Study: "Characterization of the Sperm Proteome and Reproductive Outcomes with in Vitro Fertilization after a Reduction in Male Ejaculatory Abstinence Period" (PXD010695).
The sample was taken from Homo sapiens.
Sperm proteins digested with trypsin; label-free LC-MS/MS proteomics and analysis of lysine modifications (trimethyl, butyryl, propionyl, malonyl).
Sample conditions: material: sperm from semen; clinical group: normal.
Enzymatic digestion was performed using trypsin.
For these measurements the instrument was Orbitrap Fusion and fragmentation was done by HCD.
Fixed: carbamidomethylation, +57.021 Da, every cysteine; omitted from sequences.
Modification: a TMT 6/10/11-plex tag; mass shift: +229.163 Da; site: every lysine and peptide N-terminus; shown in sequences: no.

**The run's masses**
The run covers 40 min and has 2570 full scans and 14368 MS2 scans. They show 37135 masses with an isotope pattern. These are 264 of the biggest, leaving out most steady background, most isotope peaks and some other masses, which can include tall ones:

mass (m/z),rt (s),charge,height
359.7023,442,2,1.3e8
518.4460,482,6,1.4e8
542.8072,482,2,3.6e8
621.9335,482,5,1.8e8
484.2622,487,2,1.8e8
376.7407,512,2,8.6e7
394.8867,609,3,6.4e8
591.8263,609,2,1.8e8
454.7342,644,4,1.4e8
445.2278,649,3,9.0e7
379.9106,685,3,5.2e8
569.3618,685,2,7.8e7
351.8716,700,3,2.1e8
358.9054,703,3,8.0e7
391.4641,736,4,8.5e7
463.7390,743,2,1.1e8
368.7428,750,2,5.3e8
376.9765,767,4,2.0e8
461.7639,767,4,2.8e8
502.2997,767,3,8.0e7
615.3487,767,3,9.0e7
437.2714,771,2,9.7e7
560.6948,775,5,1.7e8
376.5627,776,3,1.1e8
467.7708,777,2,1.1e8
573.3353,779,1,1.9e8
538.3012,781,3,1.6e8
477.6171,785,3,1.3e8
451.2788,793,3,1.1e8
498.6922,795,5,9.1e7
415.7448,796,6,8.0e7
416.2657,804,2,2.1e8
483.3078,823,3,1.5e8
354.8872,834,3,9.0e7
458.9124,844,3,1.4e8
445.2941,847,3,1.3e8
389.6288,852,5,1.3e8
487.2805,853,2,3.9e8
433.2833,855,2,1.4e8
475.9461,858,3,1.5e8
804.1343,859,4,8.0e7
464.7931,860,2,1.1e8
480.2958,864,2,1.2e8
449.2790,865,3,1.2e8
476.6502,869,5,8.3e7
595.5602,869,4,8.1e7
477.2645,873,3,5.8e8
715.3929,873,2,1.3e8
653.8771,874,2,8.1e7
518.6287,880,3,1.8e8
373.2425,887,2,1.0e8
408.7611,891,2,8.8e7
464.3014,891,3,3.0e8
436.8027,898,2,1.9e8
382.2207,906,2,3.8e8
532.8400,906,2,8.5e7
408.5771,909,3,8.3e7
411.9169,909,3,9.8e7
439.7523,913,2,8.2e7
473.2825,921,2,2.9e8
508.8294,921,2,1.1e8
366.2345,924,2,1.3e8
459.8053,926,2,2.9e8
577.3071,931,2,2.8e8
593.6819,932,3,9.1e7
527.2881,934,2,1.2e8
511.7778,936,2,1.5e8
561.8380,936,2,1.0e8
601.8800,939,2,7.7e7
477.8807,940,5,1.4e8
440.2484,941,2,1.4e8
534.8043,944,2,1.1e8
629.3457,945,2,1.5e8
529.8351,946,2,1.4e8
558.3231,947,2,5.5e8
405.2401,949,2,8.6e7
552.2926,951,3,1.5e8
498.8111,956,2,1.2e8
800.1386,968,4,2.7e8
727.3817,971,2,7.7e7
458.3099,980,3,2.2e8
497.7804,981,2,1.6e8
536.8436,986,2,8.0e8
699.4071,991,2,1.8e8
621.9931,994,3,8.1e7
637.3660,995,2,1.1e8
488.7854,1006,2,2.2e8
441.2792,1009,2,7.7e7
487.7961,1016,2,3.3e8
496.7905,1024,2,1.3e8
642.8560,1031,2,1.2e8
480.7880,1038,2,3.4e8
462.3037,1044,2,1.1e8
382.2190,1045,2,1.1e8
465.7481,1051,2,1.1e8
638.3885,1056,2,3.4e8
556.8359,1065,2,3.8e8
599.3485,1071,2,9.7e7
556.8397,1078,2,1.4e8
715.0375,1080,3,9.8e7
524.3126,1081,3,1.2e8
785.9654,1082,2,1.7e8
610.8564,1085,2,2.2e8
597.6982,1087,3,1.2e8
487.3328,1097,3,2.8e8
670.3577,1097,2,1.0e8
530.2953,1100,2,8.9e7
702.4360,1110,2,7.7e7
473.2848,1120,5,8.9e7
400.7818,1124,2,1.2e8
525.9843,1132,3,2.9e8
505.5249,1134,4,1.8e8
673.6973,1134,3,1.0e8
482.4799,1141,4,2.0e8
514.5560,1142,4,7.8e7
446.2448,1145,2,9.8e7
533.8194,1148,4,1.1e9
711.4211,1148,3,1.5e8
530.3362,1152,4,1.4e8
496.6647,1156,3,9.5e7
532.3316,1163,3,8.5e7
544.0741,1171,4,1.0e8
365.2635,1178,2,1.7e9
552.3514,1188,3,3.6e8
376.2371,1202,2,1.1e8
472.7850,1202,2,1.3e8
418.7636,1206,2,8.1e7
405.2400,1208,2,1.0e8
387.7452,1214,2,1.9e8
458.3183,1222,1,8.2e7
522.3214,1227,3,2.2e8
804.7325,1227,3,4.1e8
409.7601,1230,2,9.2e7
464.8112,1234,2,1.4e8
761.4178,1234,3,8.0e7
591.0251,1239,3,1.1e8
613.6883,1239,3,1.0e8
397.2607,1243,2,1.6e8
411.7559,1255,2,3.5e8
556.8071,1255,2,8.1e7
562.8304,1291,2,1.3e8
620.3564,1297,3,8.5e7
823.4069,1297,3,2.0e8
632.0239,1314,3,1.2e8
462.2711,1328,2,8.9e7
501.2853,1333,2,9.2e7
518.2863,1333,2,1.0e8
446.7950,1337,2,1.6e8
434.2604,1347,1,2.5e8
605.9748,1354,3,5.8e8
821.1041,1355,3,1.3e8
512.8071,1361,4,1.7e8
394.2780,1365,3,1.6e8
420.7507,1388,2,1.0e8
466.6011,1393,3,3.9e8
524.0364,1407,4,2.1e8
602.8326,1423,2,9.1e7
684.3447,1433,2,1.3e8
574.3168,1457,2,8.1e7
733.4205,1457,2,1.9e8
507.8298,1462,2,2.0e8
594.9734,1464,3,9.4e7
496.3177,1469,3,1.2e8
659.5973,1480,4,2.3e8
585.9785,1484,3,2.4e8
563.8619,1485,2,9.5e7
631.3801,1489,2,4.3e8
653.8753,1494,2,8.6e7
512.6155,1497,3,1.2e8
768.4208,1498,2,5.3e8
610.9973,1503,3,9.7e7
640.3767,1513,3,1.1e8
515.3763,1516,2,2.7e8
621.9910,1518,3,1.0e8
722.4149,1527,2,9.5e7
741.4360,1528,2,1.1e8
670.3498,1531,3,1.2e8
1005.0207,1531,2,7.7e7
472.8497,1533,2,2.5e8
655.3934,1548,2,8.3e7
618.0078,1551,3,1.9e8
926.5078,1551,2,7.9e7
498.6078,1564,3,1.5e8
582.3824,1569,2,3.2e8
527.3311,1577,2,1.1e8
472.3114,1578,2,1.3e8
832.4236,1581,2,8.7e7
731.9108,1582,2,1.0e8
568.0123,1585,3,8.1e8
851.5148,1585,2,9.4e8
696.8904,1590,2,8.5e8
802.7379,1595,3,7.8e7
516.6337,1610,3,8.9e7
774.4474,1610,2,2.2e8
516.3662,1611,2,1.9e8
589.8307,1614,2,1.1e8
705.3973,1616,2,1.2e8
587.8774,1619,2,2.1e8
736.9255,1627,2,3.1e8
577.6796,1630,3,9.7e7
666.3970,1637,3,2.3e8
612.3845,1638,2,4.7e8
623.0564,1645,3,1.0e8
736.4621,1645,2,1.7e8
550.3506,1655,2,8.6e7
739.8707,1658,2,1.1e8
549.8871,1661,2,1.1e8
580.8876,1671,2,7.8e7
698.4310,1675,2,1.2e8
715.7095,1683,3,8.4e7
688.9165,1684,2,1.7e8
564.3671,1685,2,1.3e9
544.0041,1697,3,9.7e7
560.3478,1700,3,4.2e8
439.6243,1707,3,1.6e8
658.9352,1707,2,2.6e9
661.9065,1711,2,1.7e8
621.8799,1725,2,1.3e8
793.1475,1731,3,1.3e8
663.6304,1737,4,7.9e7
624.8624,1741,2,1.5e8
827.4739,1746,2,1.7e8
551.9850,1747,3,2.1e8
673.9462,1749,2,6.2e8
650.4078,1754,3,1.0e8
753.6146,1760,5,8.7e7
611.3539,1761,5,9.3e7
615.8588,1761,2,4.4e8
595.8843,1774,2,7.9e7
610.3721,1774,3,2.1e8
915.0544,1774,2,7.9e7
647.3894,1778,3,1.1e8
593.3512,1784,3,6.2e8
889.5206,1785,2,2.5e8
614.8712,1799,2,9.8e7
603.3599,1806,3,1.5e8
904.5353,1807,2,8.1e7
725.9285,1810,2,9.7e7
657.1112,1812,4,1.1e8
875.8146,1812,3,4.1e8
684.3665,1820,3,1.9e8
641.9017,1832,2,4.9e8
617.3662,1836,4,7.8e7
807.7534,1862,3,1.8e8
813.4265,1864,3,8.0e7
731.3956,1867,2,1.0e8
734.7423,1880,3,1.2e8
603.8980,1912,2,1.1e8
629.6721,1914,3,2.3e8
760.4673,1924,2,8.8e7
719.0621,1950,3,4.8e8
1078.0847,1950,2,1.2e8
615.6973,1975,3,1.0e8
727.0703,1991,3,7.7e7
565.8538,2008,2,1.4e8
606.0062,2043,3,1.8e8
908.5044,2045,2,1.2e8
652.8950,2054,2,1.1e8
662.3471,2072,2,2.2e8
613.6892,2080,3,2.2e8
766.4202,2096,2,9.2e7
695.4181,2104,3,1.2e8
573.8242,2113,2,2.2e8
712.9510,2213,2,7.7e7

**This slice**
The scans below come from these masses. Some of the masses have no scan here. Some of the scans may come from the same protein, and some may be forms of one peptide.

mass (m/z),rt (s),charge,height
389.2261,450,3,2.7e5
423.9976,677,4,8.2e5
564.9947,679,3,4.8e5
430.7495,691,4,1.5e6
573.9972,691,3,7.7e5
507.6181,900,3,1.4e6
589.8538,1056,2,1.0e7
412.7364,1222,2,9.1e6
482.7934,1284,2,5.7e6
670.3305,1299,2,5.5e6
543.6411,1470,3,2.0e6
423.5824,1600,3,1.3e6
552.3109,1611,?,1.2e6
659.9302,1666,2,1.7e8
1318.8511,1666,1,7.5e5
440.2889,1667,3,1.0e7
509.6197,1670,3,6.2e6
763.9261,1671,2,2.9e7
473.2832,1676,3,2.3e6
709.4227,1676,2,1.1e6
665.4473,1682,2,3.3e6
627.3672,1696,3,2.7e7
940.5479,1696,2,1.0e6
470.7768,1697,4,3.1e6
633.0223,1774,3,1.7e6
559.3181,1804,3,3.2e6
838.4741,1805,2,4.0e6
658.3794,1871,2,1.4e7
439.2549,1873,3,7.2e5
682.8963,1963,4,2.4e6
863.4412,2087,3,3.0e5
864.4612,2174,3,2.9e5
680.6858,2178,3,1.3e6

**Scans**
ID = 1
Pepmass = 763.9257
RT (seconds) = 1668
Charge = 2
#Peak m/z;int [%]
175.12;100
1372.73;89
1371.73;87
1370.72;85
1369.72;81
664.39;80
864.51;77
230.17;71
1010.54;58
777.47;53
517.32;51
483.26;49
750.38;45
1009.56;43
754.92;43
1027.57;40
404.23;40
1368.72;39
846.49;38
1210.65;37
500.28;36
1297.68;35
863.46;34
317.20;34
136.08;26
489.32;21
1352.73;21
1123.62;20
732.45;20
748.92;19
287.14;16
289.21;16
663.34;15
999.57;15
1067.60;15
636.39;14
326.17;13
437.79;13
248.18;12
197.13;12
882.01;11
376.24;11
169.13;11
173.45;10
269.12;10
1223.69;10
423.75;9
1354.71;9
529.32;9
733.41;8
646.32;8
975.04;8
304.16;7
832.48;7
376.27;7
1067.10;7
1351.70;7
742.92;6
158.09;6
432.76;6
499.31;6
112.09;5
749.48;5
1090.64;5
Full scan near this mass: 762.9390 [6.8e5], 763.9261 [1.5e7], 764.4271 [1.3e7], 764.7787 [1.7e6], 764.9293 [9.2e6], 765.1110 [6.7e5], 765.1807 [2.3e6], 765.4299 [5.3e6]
First choice: SSLFISYPVER (confidence 99%)
From: Actin-related protein T3 (ACTRT3, Q9BYD9)
Annotation:
112.09: immonium R-NH3
136.08: immonium Y
158.09: y1-NH3
169.13: internal-PV-CO
175.12: y1
197.13: internal-PV
230.17: intact tag
287.14: y2-NH3
289.21: a1
304.16: y2
317.20: b1
326.17: internal-PVE
376.24: a2
404.23: b2
483.26: y4-NH3
489.32: a3
499.31: b3-H2O
500.28: y4
517.32: b3
636.39: a4
646.32: y5-NH3
663.34: y5
664.39: b4
749.48: a5
750.38: y6
754.92: parent-H2O(2+)
777.47: b5
846.49: b6-H2O
863.46: y7
864.51: b6
999.57: a7
1009.56: b7-H2O
1010.54: y8
1027.57: b7
1123.62: y9
1210.65: y10
1223.69: b9
1352.73: b10

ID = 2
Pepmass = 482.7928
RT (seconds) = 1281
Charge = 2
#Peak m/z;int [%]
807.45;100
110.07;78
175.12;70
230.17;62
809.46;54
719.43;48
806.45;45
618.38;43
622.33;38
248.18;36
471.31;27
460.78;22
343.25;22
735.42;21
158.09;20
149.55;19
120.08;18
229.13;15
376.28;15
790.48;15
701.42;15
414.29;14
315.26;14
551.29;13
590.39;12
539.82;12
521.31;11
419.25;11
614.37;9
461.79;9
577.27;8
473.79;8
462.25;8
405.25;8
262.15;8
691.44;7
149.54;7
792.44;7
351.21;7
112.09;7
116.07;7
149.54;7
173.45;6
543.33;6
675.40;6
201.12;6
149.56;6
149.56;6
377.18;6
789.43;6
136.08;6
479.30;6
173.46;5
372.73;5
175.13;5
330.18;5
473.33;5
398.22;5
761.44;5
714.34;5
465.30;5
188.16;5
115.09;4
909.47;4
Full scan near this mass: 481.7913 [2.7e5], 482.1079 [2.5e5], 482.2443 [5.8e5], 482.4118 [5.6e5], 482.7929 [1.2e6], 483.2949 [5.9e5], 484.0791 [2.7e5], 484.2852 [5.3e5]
First choice: LAGFTAR (confidence 99%)
From: ATP-binding cassette sub-family D member 3 (ABCD3, P28288)
Annotation:
112.09: immonium R-NH3
120.08: immonium F
158.09: y1-NH3
175.12: y1
229.13: y2-NH3
230.17: intact tag
315.26: a1
330.18: y3-NH3
343.25: b1
377.18: internal-AGFT
414.29: b2
471.31: b3
473.79: parent-H2O(2+)
551.29: y5
590.39: a4
618.38: b4
622.33: y6
691.44: a5
701.42: b5-H2O
719.43: b5

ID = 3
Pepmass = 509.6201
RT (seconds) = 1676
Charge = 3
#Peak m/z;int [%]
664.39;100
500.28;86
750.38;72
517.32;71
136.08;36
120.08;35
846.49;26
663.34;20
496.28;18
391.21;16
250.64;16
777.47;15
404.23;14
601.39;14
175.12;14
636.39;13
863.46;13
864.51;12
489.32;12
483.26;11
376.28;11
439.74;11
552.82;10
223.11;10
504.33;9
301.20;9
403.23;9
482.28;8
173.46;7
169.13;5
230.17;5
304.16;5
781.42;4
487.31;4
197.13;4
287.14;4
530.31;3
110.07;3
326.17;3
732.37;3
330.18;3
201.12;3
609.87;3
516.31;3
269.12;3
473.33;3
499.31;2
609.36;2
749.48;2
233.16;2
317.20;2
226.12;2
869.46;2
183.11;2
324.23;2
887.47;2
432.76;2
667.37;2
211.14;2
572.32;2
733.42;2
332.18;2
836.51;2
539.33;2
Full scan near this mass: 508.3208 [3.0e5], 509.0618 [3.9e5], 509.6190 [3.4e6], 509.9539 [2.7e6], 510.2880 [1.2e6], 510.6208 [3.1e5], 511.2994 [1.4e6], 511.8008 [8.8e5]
The same neutral mass as scan 1, in a different charge state and at about the same time. Recurring here: scan 1's b5, b6, y1, y2, y4, y5, y6 and y7.
First choice: SSLFISYPVER (confidence 99%)
From: Actin-related protein T3 (ACTRT3, Q9BYD9)
Annotation:
120.08: immonium F
136.08: immonium Y
169.13: internal-PV-CO
175.12: y1
183.11: internal-SL-H2O
197.13: internal-PV
201.12: internal-SL
230.17: intact tag
250.64: y4(2+)
287.14: y2-NH3
304.16: y2
317.20: b1
326.17: internal-PVE
332.18: y5(2+)
403.23: y3
404.23: b2
483.26: y4-NH3
489.32: a3
499.31: b3-H2O
500.28: y4
517.32: b3
636.39: a4
663.34: y5
664.39: b4
732.37: y6-H2O
749.48: a5
750.38: y6
777.47: b5
836.51: a6
846.49: b6-H2O
863.46: y7
864.51: b6

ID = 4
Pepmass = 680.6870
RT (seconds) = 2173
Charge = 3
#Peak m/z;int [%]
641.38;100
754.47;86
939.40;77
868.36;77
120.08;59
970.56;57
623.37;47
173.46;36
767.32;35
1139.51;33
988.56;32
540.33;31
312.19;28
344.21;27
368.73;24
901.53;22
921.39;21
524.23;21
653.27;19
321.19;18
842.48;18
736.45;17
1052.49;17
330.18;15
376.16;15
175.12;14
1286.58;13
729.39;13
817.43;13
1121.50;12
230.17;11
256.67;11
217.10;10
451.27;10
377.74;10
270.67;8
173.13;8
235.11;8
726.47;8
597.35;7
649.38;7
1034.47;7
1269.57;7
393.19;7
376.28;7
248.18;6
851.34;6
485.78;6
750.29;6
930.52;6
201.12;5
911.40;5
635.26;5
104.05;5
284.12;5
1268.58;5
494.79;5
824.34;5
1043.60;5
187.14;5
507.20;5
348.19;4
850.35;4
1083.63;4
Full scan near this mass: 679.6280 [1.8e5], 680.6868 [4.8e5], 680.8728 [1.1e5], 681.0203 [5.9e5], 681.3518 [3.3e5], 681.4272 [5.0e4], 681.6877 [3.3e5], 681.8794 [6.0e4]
First choice: unassigned

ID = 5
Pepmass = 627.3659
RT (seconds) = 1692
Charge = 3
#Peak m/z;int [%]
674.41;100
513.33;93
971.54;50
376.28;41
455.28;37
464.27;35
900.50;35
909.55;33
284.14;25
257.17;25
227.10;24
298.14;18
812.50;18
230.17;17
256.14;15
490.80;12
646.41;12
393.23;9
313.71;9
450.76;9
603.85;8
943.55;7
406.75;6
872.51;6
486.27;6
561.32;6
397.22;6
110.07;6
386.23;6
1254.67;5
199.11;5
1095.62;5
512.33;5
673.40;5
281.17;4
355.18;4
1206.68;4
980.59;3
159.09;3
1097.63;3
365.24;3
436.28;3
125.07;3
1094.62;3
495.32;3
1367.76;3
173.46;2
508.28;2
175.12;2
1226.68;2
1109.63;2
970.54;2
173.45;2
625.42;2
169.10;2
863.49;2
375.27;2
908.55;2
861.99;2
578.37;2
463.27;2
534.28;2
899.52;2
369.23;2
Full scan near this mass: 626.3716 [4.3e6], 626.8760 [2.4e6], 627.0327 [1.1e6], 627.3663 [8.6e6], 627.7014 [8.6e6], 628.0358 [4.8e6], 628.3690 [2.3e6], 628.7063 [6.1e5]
First choice: YAPLPEAPWIHK (confidence 99%)
From: Cylicin-1 (CYLC1, P35663)
Annotation:
110.07: immonium H
159.09: immonium W
169.10: internal-AP
199.11: internal-PE-CO
227.10: internal-PE
230.17: intact tag
256.14: internal-PW-CO
257.17: y2(2+)
284.14: internal-PW
298.14: internal-PEA
313.71: y3(2+)
355.18: internal-APW
365.24: a1
376.28: y1
393.23: b1
397.22: internal-PWI
406.75: y4(2+)
436.28: a2
455.28: y5(2+)
464.27: b2
490.80: y6(2+)
495.32: y2-H2O
508.28: internal-PLPEA
513.33: y2
534.28: internal-PWIH
561.32: b3
603.85: y8(2+)
646.41: a4
674.41: b4
812.50: y4
872.51: a6
900.50: b6
909.55: y5
943.55: a7
971.54: b7
980.59: y6
1109.63: y7
1206.68: y8
1226.68: a9
1254.67: b9
1367.76: b10

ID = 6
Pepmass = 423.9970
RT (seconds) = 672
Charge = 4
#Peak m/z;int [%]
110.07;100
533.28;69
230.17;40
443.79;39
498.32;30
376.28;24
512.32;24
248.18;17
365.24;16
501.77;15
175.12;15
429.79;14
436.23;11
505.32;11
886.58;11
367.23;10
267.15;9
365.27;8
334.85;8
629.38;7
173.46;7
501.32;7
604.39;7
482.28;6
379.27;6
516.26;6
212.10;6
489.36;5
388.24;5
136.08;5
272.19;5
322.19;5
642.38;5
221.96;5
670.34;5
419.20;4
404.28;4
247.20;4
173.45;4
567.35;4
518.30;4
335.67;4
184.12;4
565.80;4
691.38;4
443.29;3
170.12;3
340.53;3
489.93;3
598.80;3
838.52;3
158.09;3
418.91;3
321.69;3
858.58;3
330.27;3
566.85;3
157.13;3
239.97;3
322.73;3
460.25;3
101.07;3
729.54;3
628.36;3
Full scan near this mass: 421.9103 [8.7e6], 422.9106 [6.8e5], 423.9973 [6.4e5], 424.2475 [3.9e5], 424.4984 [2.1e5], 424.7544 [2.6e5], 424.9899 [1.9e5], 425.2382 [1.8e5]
First choice: KGIEHHPNFR (confidence 99%)
From: Bifunctional UDP-N-acetylglucosamine 2-epimerase/N-acetylmannosamine kinase (GNE, Q9Y223)
Annotation:
110.07: immonium H
158.09: y1-NH3
175.12: y1
212.10: internal-PN
230.17: intact tag
267.15: y4(2+)
322.19: y2
322.73: b2(2+)
335.67: y5(2+)
379.27: b3(2+)
419.20: y3-NH3
436.23: y3
443.79: b4(2+)
512.32: b5(2+)
516.26: y4-NH3
533.28: y4
629.38: b7(2+)
670.34: y5
729.54: a3
858.58: a4
886.58: b4

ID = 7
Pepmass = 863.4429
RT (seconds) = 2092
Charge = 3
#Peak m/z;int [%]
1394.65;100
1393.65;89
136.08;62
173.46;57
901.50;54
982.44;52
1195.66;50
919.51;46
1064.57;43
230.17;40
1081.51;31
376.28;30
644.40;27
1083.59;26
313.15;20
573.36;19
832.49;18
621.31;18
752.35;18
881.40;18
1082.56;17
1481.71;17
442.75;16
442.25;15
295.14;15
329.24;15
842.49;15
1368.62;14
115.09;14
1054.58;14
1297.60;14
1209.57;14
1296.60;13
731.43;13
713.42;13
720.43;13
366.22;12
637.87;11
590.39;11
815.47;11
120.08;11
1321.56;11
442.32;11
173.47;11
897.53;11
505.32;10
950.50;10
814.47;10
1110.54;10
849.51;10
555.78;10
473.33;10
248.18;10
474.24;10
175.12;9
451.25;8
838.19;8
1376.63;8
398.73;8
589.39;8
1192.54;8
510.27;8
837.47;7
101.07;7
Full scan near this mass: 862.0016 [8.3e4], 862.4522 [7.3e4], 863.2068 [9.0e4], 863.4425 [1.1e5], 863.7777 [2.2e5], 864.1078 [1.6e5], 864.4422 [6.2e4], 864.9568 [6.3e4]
First choice: VLMASTSYLPSQVTEMFNQGR (confidence 99%)
From: WD repeat domain phosphoinositide-interacting protein 2 (WIPI2, Q9Y4P8)
Annotation:
101.07: immonium Q
120.08: immonium F
136.08: immonium Y
175.12: y1
230.17: intact tag
295.14: internal-PSQ-H2O
313.15: internal-PSQ
329.24: b1
442.32: b2
474.24: y4
573.36: b3
621.31: y5
644.40: b4
713.42: b5-H2O
731.43: b5
752.35: y6
814.47: b6-H2O
832.49: b6
881.40: y7
901.50: b7-H2O
919.51: b7
982.44: y8
1054.58: a8
1064.57: b8-H2O
1081.51: y9
1082.56: b8
1192.54: y10-NH3
1195.66: b9
1209.57: y10
1296.60: y11
1297.60: y11 iso1
1376.63: y12-NH3
1393.65: y12
1394.65: y12 iso1

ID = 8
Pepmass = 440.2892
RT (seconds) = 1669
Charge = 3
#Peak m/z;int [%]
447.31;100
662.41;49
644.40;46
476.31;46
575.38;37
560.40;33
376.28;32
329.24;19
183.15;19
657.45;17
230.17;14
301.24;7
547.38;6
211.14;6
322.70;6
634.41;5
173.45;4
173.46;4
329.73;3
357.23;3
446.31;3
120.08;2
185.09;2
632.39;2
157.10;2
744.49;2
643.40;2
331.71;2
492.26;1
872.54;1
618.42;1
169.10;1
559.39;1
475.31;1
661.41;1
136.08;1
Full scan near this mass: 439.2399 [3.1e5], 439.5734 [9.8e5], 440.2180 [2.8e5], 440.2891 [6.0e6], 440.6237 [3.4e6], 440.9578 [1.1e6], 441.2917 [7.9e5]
First choice: VFVSPLAK (confidence 99%)
From: Dihydrolipoyllysine-residue acetyltransferase component of pyruvate dehydrogenase complex, mitochondrial (DLAT, P10515)
Annotation:
120.08: immonium F
157.10: internal-SP-CO
183.15: internal-PL-CO
185.09: internal-SP
211.14: internal-PL
230.17: intact tag
301.24: a1
329.24: b1
376.28: y1
447.31: y2
476.31: b2
547.38: a3
560.40: y3
575.38: b3
634.41: a4
644.40: b4-H2O
657.45: y4
662.41: b4
744.49: y5
872.54: b6

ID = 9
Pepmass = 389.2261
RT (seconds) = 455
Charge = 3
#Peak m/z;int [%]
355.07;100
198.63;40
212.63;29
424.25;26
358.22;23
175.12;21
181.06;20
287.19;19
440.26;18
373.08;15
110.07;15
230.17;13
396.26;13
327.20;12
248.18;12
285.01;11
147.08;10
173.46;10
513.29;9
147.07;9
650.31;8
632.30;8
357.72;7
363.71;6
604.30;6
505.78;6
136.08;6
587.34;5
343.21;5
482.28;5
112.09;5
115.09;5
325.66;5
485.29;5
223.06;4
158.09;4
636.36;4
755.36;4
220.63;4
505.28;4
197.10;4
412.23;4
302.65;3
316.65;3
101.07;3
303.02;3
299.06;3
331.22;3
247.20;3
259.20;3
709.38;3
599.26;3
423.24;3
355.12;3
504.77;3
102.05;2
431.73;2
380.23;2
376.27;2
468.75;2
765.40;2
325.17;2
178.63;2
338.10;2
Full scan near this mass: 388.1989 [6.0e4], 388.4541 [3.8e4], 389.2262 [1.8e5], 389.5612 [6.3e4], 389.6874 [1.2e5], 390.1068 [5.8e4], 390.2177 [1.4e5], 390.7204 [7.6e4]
First choice: GPEGRPPAR (confidence 99%)
From: Beta-1,4-mannosyl-glycoprotein 4-beta-N-acetylglucosaminyltransferase (MGAT3, Q09327)
Annotation:
102.05: immonium E
112.09: immonium R-NH3
158.09: y1-NH3
175.12: y1
220.63: y4(2+)
230.17: intact tag
259.20: a1
287.19: b1
327.20: y6(2+)
343.21: y3
363.71: b5(2+)
412.23: b6(2+)
423.24: y4-NH3
431.73: y8-NH3(2+)
440.26: y4
485.29: a3
513.29: b3
636.36: y6-NH3
709.38: b5-NH3
765.40: y7-NH3

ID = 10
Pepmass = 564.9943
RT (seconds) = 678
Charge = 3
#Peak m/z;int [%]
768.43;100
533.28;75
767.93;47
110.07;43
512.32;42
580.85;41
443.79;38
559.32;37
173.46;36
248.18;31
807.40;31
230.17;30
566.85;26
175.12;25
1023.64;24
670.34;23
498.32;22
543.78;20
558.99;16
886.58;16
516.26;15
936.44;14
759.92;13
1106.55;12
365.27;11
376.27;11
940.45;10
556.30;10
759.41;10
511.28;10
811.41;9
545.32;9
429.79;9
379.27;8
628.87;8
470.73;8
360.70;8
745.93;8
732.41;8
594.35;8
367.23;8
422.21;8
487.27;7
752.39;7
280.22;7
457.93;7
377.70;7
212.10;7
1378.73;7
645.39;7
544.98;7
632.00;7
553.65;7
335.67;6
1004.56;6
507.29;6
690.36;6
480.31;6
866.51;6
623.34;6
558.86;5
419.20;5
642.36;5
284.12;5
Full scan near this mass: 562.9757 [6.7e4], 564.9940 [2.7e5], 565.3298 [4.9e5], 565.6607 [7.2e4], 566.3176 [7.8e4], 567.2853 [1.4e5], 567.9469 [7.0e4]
The same neutral mass as scan 6, at another charge and at about the same time. Shared peaks include that scan's b3(2+), b4, b4(2+), b5(2+), y1, y4, y5 and y5(2+).
First choice: KGIEHHPNFR (confidence 99%)
From: Bifunctional UDP-N-acetylglucosamine 2-epimerase/N-acetylmannosamine kinase (GNE, Q9Y223)
Annotation:
110.07: immonium H
175.12: y1
212.10: internal-PN
230.17: intact tag
335.67: y5(2+)
379.27: b3(2+)
419.20: y3-NH3
443.79: b4(2+)
512.32: b5(2+)
516.26: y4-NH3
533.28: y4
558.99: parent-H2O(3+)
559.32: parent-NH3(3+)
580.85: b6(2+)
670.34: y5
807.40: y6
886.58: b4
936.44: y7
1023.64: b5
1106.55: y9

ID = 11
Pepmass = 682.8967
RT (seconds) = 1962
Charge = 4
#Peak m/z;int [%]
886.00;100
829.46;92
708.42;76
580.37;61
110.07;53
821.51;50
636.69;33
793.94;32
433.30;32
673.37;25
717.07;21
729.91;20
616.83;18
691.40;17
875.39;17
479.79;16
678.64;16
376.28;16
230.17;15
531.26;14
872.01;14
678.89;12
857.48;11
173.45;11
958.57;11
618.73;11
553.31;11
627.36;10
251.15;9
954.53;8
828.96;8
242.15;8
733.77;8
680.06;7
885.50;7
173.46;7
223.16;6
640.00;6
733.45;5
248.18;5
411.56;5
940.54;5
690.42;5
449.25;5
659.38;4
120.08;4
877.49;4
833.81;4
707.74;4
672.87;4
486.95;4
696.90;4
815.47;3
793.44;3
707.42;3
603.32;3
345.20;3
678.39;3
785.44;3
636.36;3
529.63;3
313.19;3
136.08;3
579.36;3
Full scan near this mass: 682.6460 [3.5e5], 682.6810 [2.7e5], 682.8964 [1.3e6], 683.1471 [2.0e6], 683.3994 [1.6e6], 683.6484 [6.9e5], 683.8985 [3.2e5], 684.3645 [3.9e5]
First choice: DADTQDKILQALHLQFGK (confidence 99%)
From: Bifunctional UDP-N-acetylglucosamine 2-epimerase/N-acetylmannosamine kinase (GNE, Q9Y223)
Annotation:
110.07: immonium H
120.08: immonium F
223.16: internal-LH-CO
230.17: intact tag
242.15: internal-LQ
251.15: internal-LH
313.19: internal-LQA
345.20: b1
376.28: y1
433.30: y2
479.79: y6(2+)
531.26: b3
580.37: y3
616.83: b7(2+)
618.73: y12(3+)
627.36: y9-NH3(2+)
636.69: b13(3+)
673.37: b8(2+)
678.39: parent-H2O(4+)
678.64: parent-NH3(4+)
678.89: parent-NH3(4+) iso1
690.42: y4-H2O
691.40: y4-NH3
708.42: y4
717.07: b15(3+)
729.91: b9(2+)
733.45: y15(3+)
793.94: b10(2+)
821.51: y5
829.46: b11(2+)
875.39: b6
877.49: b12-NH3(2+)
886.00: b12(2+)
954.53: b13(2+)
958.57: y6

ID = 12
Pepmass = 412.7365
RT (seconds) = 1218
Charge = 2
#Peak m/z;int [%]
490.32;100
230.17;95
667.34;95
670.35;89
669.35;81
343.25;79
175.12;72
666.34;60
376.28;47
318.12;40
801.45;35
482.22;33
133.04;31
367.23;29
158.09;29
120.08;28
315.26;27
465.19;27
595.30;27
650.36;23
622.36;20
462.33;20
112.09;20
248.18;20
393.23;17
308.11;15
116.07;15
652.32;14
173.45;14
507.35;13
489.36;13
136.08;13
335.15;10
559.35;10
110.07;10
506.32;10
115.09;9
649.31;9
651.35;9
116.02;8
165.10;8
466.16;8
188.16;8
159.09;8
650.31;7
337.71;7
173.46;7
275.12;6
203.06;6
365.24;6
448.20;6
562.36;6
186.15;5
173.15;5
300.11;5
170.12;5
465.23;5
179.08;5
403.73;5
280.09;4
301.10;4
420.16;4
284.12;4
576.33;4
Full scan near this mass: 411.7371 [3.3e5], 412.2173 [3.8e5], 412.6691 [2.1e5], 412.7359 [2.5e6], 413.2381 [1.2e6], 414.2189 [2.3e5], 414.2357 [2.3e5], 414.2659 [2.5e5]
First choice: not identified

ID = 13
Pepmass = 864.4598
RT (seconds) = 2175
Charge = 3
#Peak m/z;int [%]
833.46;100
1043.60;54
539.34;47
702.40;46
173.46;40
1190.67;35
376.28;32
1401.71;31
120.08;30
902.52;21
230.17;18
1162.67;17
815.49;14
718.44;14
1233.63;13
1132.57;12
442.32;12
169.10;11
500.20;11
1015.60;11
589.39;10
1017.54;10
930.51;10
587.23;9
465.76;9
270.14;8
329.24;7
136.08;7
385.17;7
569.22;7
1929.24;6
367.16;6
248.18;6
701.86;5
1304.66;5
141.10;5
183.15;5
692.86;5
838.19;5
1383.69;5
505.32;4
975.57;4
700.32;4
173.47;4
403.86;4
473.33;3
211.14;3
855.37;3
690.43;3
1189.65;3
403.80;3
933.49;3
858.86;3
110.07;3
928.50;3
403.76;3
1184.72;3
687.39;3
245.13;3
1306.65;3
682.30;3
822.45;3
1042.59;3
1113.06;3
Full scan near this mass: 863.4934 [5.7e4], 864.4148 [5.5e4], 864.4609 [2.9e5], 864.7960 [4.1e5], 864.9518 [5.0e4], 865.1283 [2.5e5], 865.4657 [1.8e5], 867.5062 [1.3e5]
First choice: VLFEDPLFPATDDSLYYK (confidence 99%)
From: Calpain-5 (CAPN5, O15484)
Annotation:
120.08: immonium F
136.08: immonium Y
141.10: internal-PA-CO
169.10: internal-PA
183.15: internal-PL-CO
211.14: internal-PL
230.17: intact tag
245.13: internal-FP
270.14: internal-PAT
329.24: b1
376.28: y1
385.17: internal-PATD
442.32: b2
500.20: internal-PATDD
539.34: y2
587.23: internal-PATDDS
589.39: b3
702.40: y3
718.44: b4
815.49: y4
833.46: b5
902.52: y5
930.51: b6
1015.60: a7
1017.54: y6
1043.60: b7
1132.57: y7
1162.67: a8
1190.67: b8
1233.63: y8
1304.66: y9
1383.69: y10-H2O
1401.71: y10

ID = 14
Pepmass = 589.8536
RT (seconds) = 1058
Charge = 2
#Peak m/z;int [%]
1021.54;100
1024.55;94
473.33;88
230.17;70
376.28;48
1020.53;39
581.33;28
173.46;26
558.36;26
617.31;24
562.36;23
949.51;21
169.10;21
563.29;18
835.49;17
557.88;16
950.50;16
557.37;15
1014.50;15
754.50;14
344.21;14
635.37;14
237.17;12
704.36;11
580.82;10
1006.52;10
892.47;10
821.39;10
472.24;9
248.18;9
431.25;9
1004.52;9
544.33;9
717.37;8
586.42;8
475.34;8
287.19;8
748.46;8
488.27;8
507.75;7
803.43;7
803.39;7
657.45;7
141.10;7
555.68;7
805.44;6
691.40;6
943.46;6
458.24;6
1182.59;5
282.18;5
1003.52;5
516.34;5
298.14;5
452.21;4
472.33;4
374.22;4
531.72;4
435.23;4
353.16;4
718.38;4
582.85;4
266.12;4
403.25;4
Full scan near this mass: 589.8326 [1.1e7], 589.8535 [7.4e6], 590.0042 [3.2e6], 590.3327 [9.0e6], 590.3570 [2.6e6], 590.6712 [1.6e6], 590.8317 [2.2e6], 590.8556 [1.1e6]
First choice: NSGPFAK (confidence 45%)
From: DNA polymerase theta (POLQ, O75417), if the peptide is right
Annotation:
230.17: intact tag
344.21: b1
376.28: y1
403.25: a2
431.25: b2
488.27: b3
581.33: parent-NH3(2+)
748.46: y5
803.43: b6
835.49: y6
Apparently also in the isolation window: GSGGEWK (2+, m/z 589.83): b2 374.22, y2 562.36, b5 617.31, y3 691.40, b6 803.39, y5 805.44, y6 892.47

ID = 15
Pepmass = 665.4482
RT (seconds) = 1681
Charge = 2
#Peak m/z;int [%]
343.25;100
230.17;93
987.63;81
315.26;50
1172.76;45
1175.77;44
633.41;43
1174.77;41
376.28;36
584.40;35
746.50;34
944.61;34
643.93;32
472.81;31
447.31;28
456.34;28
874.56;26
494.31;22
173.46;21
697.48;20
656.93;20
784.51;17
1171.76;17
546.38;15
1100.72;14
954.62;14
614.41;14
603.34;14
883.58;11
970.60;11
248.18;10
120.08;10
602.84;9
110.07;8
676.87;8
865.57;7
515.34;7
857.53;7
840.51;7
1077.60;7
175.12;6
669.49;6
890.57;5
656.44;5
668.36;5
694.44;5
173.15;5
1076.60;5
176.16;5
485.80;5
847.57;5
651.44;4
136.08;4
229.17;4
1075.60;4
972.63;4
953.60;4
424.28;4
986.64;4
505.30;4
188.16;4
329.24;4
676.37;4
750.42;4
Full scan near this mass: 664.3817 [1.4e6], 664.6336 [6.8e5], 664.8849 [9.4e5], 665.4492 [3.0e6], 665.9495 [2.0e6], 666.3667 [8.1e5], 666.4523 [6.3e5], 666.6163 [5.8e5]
First choice: ILQLSVAK (confidence 99%)
From: Sperm microtubule associated protein 2-like (SPMAP2L, P0DJG4)
Annotation:
230.17: intact tag
315.26: a1
343.25: b1
376.28: y1
447.31: y2
456.34: b2
546.38: y3
584.40: b3
633.41: y4
656.44: parent-H2O(2+)
656.93: parent-NH3(2+)
669.49: a4
697.48: b4
746.50: y5
784.51: b5
857.53: y6-NH3
865.57: b6-H2O
874.56: y6
883.58: b6
954.62: b7
987.63: y7

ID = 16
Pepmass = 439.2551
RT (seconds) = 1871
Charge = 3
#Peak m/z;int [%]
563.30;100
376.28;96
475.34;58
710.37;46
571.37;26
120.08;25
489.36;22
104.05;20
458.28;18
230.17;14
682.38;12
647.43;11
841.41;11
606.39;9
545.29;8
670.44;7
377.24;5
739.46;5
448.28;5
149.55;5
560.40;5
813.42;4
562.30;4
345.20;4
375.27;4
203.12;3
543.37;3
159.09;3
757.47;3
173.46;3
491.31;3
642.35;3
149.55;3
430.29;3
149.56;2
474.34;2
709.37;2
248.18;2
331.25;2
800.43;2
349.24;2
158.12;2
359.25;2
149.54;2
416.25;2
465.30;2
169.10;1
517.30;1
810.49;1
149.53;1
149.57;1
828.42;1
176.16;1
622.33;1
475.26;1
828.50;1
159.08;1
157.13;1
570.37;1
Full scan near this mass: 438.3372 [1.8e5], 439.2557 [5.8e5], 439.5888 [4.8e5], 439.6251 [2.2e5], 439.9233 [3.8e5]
First choice: FADFMVK (confidence 99%)
From: Glycine--tRNA ligase (GARS1, P41250)
Annotation:
104.05: immonium M
120.08: immonium F
230.17: intact tag
349.24: a1
359.25: y1-NH3
376.28: y1
377.24: b1
448.28: b2
475.34: y2
545.29: b3-H2O
563.30: b3
606.39: y3
682.38: a4
710.37: b4
813.42: a5
841.41: b5

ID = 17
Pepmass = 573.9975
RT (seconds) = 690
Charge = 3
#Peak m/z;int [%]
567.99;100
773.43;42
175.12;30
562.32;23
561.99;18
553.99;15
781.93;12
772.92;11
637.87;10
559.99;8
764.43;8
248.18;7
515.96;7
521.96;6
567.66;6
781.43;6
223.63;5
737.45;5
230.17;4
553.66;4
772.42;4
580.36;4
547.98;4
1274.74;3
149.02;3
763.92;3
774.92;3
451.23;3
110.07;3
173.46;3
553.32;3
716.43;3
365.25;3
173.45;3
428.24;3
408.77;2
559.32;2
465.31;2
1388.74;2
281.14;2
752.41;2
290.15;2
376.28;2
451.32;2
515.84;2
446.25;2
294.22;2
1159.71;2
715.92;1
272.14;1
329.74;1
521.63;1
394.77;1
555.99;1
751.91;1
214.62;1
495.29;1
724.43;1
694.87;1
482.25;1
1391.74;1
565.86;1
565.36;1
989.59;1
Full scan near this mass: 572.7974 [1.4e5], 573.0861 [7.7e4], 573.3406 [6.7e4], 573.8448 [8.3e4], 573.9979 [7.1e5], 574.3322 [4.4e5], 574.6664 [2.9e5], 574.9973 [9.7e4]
First choice: KAASLTEDRDR (confidence 99%)
From: Eukaryotic translation initiation factor 4 gamma 1 (EIF4G1, Q04637)
Annotation:
175.12: y1
214.62: y3-H2O(2+)
223.63: y3(2+)
230.17: intact tag
272.14: y2-H2O
281.14: y4(2+)
290.15: y2
294.22: b1(2+)
329.74: b2(2+)
365.25: b3(2+)
408.77: b4(2+)
428.24: y3-H2O
446.25: y3
465.31: b5(2+)
515.84: b6(2+)
567.99: parent-H2O(3+)
580.36: b7(2+)
637.87: b8(2+)
715.92: b9(2+)
764.43: b10-H2O(2+)
773.43: b10(2+)
1159.71: b7
1274.74: b8

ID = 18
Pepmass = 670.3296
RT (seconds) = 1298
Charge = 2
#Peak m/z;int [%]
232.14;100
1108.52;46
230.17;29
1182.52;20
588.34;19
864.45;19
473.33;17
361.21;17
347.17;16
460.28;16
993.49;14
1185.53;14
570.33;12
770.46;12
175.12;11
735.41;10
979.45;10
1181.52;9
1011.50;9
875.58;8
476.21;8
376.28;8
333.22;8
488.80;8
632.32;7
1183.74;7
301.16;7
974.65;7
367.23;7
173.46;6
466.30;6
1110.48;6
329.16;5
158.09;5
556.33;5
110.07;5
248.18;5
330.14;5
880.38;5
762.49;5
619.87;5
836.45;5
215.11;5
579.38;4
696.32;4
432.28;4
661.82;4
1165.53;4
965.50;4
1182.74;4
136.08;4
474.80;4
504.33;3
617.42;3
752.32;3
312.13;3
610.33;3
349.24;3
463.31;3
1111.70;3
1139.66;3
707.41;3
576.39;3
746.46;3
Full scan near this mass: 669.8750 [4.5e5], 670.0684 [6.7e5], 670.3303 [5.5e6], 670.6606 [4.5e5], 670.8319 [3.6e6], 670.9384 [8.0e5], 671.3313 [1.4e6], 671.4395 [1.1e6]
First choice: MVQFEEN[+0.9840]GR (confidence 99%)
From: T-complex protein 1 subunit gamma (CCT3, P49368)
Annotation:
158.09: y1-NH3
175.12: y1
215.11: y2-NH3
230.17: intact tag
232.14: y2
329.16: y3-H2O
330.14: y3-NH3
333.22: a1
347.17: y3
361.21: b1
432.28: a2
460.28: b2
476.21: y4
588.34: b3
661.82: parent-NH3(2+)
707.41: a4
735.41: b4
752.32: y6
836.45: a5
864.45: b5
880.38: y7
965.50: a6
979.45: y8
993.49: b6
1108.52: b7

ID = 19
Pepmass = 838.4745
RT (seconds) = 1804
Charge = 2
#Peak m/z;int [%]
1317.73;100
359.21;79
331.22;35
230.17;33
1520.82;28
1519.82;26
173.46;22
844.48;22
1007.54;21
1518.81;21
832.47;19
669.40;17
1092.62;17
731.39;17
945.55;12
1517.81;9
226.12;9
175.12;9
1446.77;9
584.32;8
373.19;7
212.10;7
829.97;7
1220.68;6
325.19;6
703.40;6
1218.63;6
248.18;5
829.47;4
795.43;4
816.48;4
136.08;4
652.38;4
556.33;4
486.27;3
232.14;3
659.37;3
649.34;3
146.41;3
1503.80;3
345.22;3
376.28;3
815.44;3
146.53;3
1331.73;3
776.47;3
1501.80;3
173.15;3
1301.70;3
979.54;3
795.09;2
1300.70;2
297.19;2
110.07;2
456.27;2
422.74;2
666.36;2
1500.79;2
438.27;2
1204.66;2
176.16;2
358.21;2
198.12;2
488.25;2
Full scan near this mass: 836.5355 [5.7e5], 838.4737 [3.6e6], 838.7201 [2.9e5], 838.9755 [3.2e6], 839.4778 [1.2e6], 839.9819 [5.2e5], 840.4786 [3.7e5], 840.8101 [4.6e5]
First choice: EPQFIYPNIIGR (confidence 99%)
From: Actin-related protein T3 (ACTRT3, Q9BYD9)
Annotation:
136.08: immonium Y
175.12: y1
198.12: internal-PQ-CO
212.10: internal-PN
226.12: internal-PQ
230.17: intact tag
232.14: y2
325.19: internal-PNI
331.22: a1
345.22: y3
359.21: b1
373.19: internal-PQF
438.27: internal-PNII
456.27: b2
486.27: internal-PQFI
488.25: internal-IYPN
556.33: a3
584.32: b3
649.34: internal-PQFIY
652.38: y6-NH3
659.37: y11(2+)
669.40: y6
703.40: a4
731.39: b4
815.44: y7-NH3
816.48: a5
829.47: parent-H2O(2+)
829.97: parent-NH3(2+)
832.47: y7
844.48: b5
945.55: y8
979.54: a6
1007.54: b6
1092.62: y9
1218.63: b8
1220.68: y10
1300.70: y11-NH3
1301.70: y11-NH3 iso1
1317.73: y11
1331.73: b9

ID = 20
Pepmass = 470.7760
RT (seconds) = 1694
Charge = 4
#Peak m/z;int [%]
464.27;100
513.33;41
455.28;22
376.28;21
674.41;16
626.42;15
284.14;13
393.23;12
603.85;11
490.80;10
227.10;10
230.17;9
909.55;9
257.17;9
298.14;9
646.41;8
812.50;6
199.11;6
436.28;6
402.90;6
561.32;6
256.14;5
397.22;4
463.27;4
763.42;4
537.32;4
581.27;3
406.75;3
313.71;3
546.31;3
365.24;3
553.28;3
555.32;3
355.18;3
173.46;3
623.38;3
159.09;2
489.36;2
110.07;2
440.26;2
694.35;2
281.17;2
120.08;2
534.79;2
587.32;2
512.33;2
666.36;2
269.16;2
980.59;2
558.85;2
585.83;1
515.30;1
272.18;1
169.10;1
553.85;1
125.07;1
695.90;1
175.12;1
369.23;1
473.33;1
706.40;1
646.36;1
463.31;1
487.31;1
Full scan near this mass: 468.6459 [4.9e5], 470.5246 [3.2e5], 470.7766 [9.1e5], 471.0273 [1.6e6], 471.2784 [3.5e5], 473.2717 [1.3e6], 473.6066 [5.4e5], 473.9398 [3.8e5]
Same neutral mass as scan 5, in a different charge state and at about the same time. The peaks in common include scan 5's y3(2+), y4, y4(2+), y5, y5(2+), y6, y6(2+) and y8(2+).
First choice: YAPLPEAPWIHK (confidence 99%)
From: Cylicin-1 (CYLC1, P35663)
Annotation:
110.07: immonium H
159.09: immonium W
169.10: internal-AP
199.11: internal-PE-CO
227.10: internal-PE
230.17: intact tag
256.14: internal-PW-CO
257.17: y2(2+)
284.14: internal-PW
298.14: internal-PEA
313.71: y3(2+)
355.18: internal-APW
365.24: a1
376.28: y1
393.23: b1
397.22: internal-PWI
402.90: y8(3+)
406.75: y4(2+)
436.28: a2
455.28: y5(2+)
464.27: b2
490.80: y6(2+)
513.33: y2
546.31: y7-H2O(2+)
555.32: y7(2+)
561.32: b3
581.27: internal-PEAPW
603.85: y8(2+)
626.42: y3
646.41: a4
674.41: b4
694.35: internal-PEAPWI
812.50: y4
909.55: y5
980.59: y6

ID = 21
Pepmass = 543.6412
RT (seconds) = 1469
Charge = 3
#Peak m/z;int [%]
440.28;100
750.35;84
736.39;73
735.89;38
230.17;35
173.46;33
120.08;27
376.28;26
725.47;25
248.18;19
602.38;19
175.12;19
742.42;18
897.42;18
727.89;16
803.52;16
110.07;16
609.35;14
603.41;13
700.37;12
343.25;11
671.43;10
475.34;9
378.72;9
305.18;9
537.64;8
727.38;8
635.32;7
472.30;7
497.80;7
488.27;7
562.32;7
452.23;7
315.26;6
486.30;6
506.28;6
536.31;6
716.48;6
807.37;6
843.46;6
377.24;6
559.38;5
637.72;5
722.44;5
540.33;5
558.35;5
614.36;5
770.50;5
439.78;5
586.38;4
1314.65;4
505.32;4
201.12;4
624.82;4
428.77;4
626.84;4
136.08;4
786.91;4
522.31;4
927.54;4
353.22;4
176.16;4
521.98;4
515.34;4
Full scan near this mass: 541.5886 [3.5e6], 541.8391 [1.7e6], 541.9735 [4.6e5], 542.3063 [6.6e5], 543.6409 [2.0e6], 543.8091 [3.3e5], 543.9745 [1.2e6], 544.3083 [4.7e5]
First choice: FEEDFISKR (confidence 99%)
From: Sorting nexin-18 (SNX18, Q96RF0)
Annotation:
120.08: immonium F
175.12: y1
230.17: intact tag
377.24: b1
440.28: y5(2+)
488.27: b2-H2O
497.80: y6(2+)
506.28: b2
537.64: parent-H2O(3+)
562.32: y7(2+)
602.38: y3-NH3
626.84: y8(2+)
635.32: b3
727.89: b8(2+)
750.35: b4
897.42: b5

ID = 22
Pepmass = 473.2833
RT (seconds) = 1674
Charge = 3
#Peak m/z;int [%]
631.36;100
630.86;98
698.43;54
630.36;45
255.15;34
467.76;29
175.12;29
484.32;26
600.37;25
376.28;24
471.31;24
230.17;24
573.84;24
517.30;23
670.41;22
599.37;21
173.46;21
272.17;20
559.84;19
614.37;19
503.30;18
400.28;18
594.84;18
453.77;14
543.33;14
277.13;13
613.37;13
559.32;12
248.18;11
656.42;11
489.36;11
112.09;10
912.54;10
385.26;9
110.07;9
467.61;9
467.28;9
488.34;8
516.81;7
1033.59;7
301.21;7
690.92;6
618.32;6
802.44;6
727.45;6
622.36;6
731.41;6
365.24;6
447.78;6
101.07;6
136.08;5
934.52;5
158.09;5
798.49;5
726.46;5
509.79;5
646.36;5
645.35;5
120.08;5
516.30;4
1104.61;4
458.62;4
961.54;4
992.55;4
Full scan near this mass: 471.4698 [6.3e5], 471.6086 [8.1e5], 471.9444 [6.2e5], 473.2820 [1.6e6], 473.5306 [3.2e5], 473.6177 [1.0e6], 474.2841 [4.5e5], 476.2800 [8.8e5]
First choice: AVAQALEVIPR with a sodium ion in place of a proton (+21.982 Da); the site is not settled (confidence 90%)
From: T-complex protein 1 subunit gamma (CCT3, P49368)
Annotation:
101.07: immonium Q
112.09: immonium R-NH3
158.09: y1-NH3
175.12: y1
230.17: intact tag
255.15: y2-NH3
272.17: y2
301.21: b1
385.26: y3
400.28: b2
467.28: parent-H2O(3+)
467.61: parent-NH3(3+)
471.31: b3
484.32: y4
509.79: y9(2+)
559.32: y10(2+)
599.37: b4
618.32: y5-NH3
670.41: b5
731.41: y6-NH3
802.44: y7-NH3
934.52: b7
1033.59: b8

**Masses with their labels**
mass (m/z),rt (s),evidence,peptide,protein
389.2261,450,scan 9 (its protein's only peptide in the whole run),GPEGRPPAR,MGAT3 (rests on one peptide)
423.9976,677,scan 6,KGIEHHPNFR,GNE
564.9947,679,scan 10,KGIEHHPNFR,GNE
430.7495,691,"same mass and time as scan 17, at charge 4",KAASLTEDRDR,EIF4G1
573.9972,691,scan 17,KAASLTEDRDR,EIF4G1
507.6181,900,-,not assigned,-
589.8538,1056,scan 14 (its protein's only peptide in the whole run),NSGPFAK (only a guess),"POLQ, if the peptide is right (rests on one peptide)"
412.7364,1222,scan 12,not assigned,-
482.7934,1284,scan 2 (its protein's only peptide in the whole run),LAGFTAR,ABCD3 (rests on one peptide)
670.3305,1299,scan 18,MVQFEEN[+0.9840]GR,CCT3
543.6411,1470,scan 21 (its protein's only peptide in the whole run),FEEDFISKR,SNX18 (rests on one peptide)
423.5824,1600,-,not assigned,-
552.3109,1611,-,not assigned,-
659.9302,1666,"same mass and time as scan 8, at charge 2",VFVSPLAK,DLAT
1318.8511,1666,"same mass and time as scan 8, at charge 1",VFVSPLAK,DLAT
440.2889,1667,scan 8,VFVSPLAK,DLAT
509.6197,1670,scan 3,SSLFISYPVER,ACTRT3
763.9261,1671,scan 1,SSLFISYPVER,ACTRT3
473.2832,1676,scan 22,"AVAQALEVIPR plus a sodium ion in place of a proton (+21.982 Da), site not determined",CCT3
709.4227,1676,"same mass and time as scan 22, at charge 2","AVAQALEVIPR, carrying a sodium ion in place of a proton (+21.982 Da) at an undetermined site",CCT3
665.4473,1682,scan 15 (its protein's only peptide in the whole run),ILQLSVAK,SPMAP2L (rests on one peptide)
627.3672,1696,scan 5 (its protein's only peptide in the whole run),YAPLPEAPWIHK,CYLC1 (rests on one peptide)
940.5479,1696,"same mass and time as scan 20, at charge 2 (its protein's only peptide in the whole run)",YAPLPEAPWIHK,CYLC1 (rests on one peptide)
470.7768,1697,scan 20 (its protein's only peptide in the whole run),YAPLPEAPWIHK,CYLC1 (rests on one peptide)
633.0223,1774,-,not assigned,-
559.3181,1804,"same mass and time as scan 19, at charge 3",EPQFIYPNIIGR,ACTRT3
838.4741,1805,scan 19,EPQFIYPNIIGR,ACTRT3
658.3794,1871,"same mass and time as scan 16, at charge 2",FADFMVK,GARS1
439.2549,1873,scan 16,FADFMVK,GARS1
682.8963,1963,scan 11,DADTQDKILQALHLQFGK,GNE
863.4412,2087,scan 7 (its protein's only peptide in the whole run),VLMASTSYLPSQVTEMFNQGR,WIPI2 (rests on one peptide)
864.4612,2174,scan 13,VLFEDPLFPATDDSLYYK,CAPN5
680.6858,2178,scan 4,not assigned,-

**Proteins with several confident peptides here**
- Scans 1, 3 and 19: 2 peptides of Actin-related protein T3 (ACTRT3, Q9BYD9). These scans cover residues 26-37 and 62-72 of its 372 residues.
- Scans 6, 10 and 11: 2 peptides of Bifunctional UDP-N-acetylglucosamine 2-epimerase/N-acetylmannosamine kinase (GNE, Q9Y223). These scans cover residues 268-277 and 336-353 of its 722 residues.
- Scans 18 and 22: 2 peptides of T-complex protein 1 subunit gamma (CCT3, P49368). These scans cover residues 182-190 and 439-449 of its 545 residues.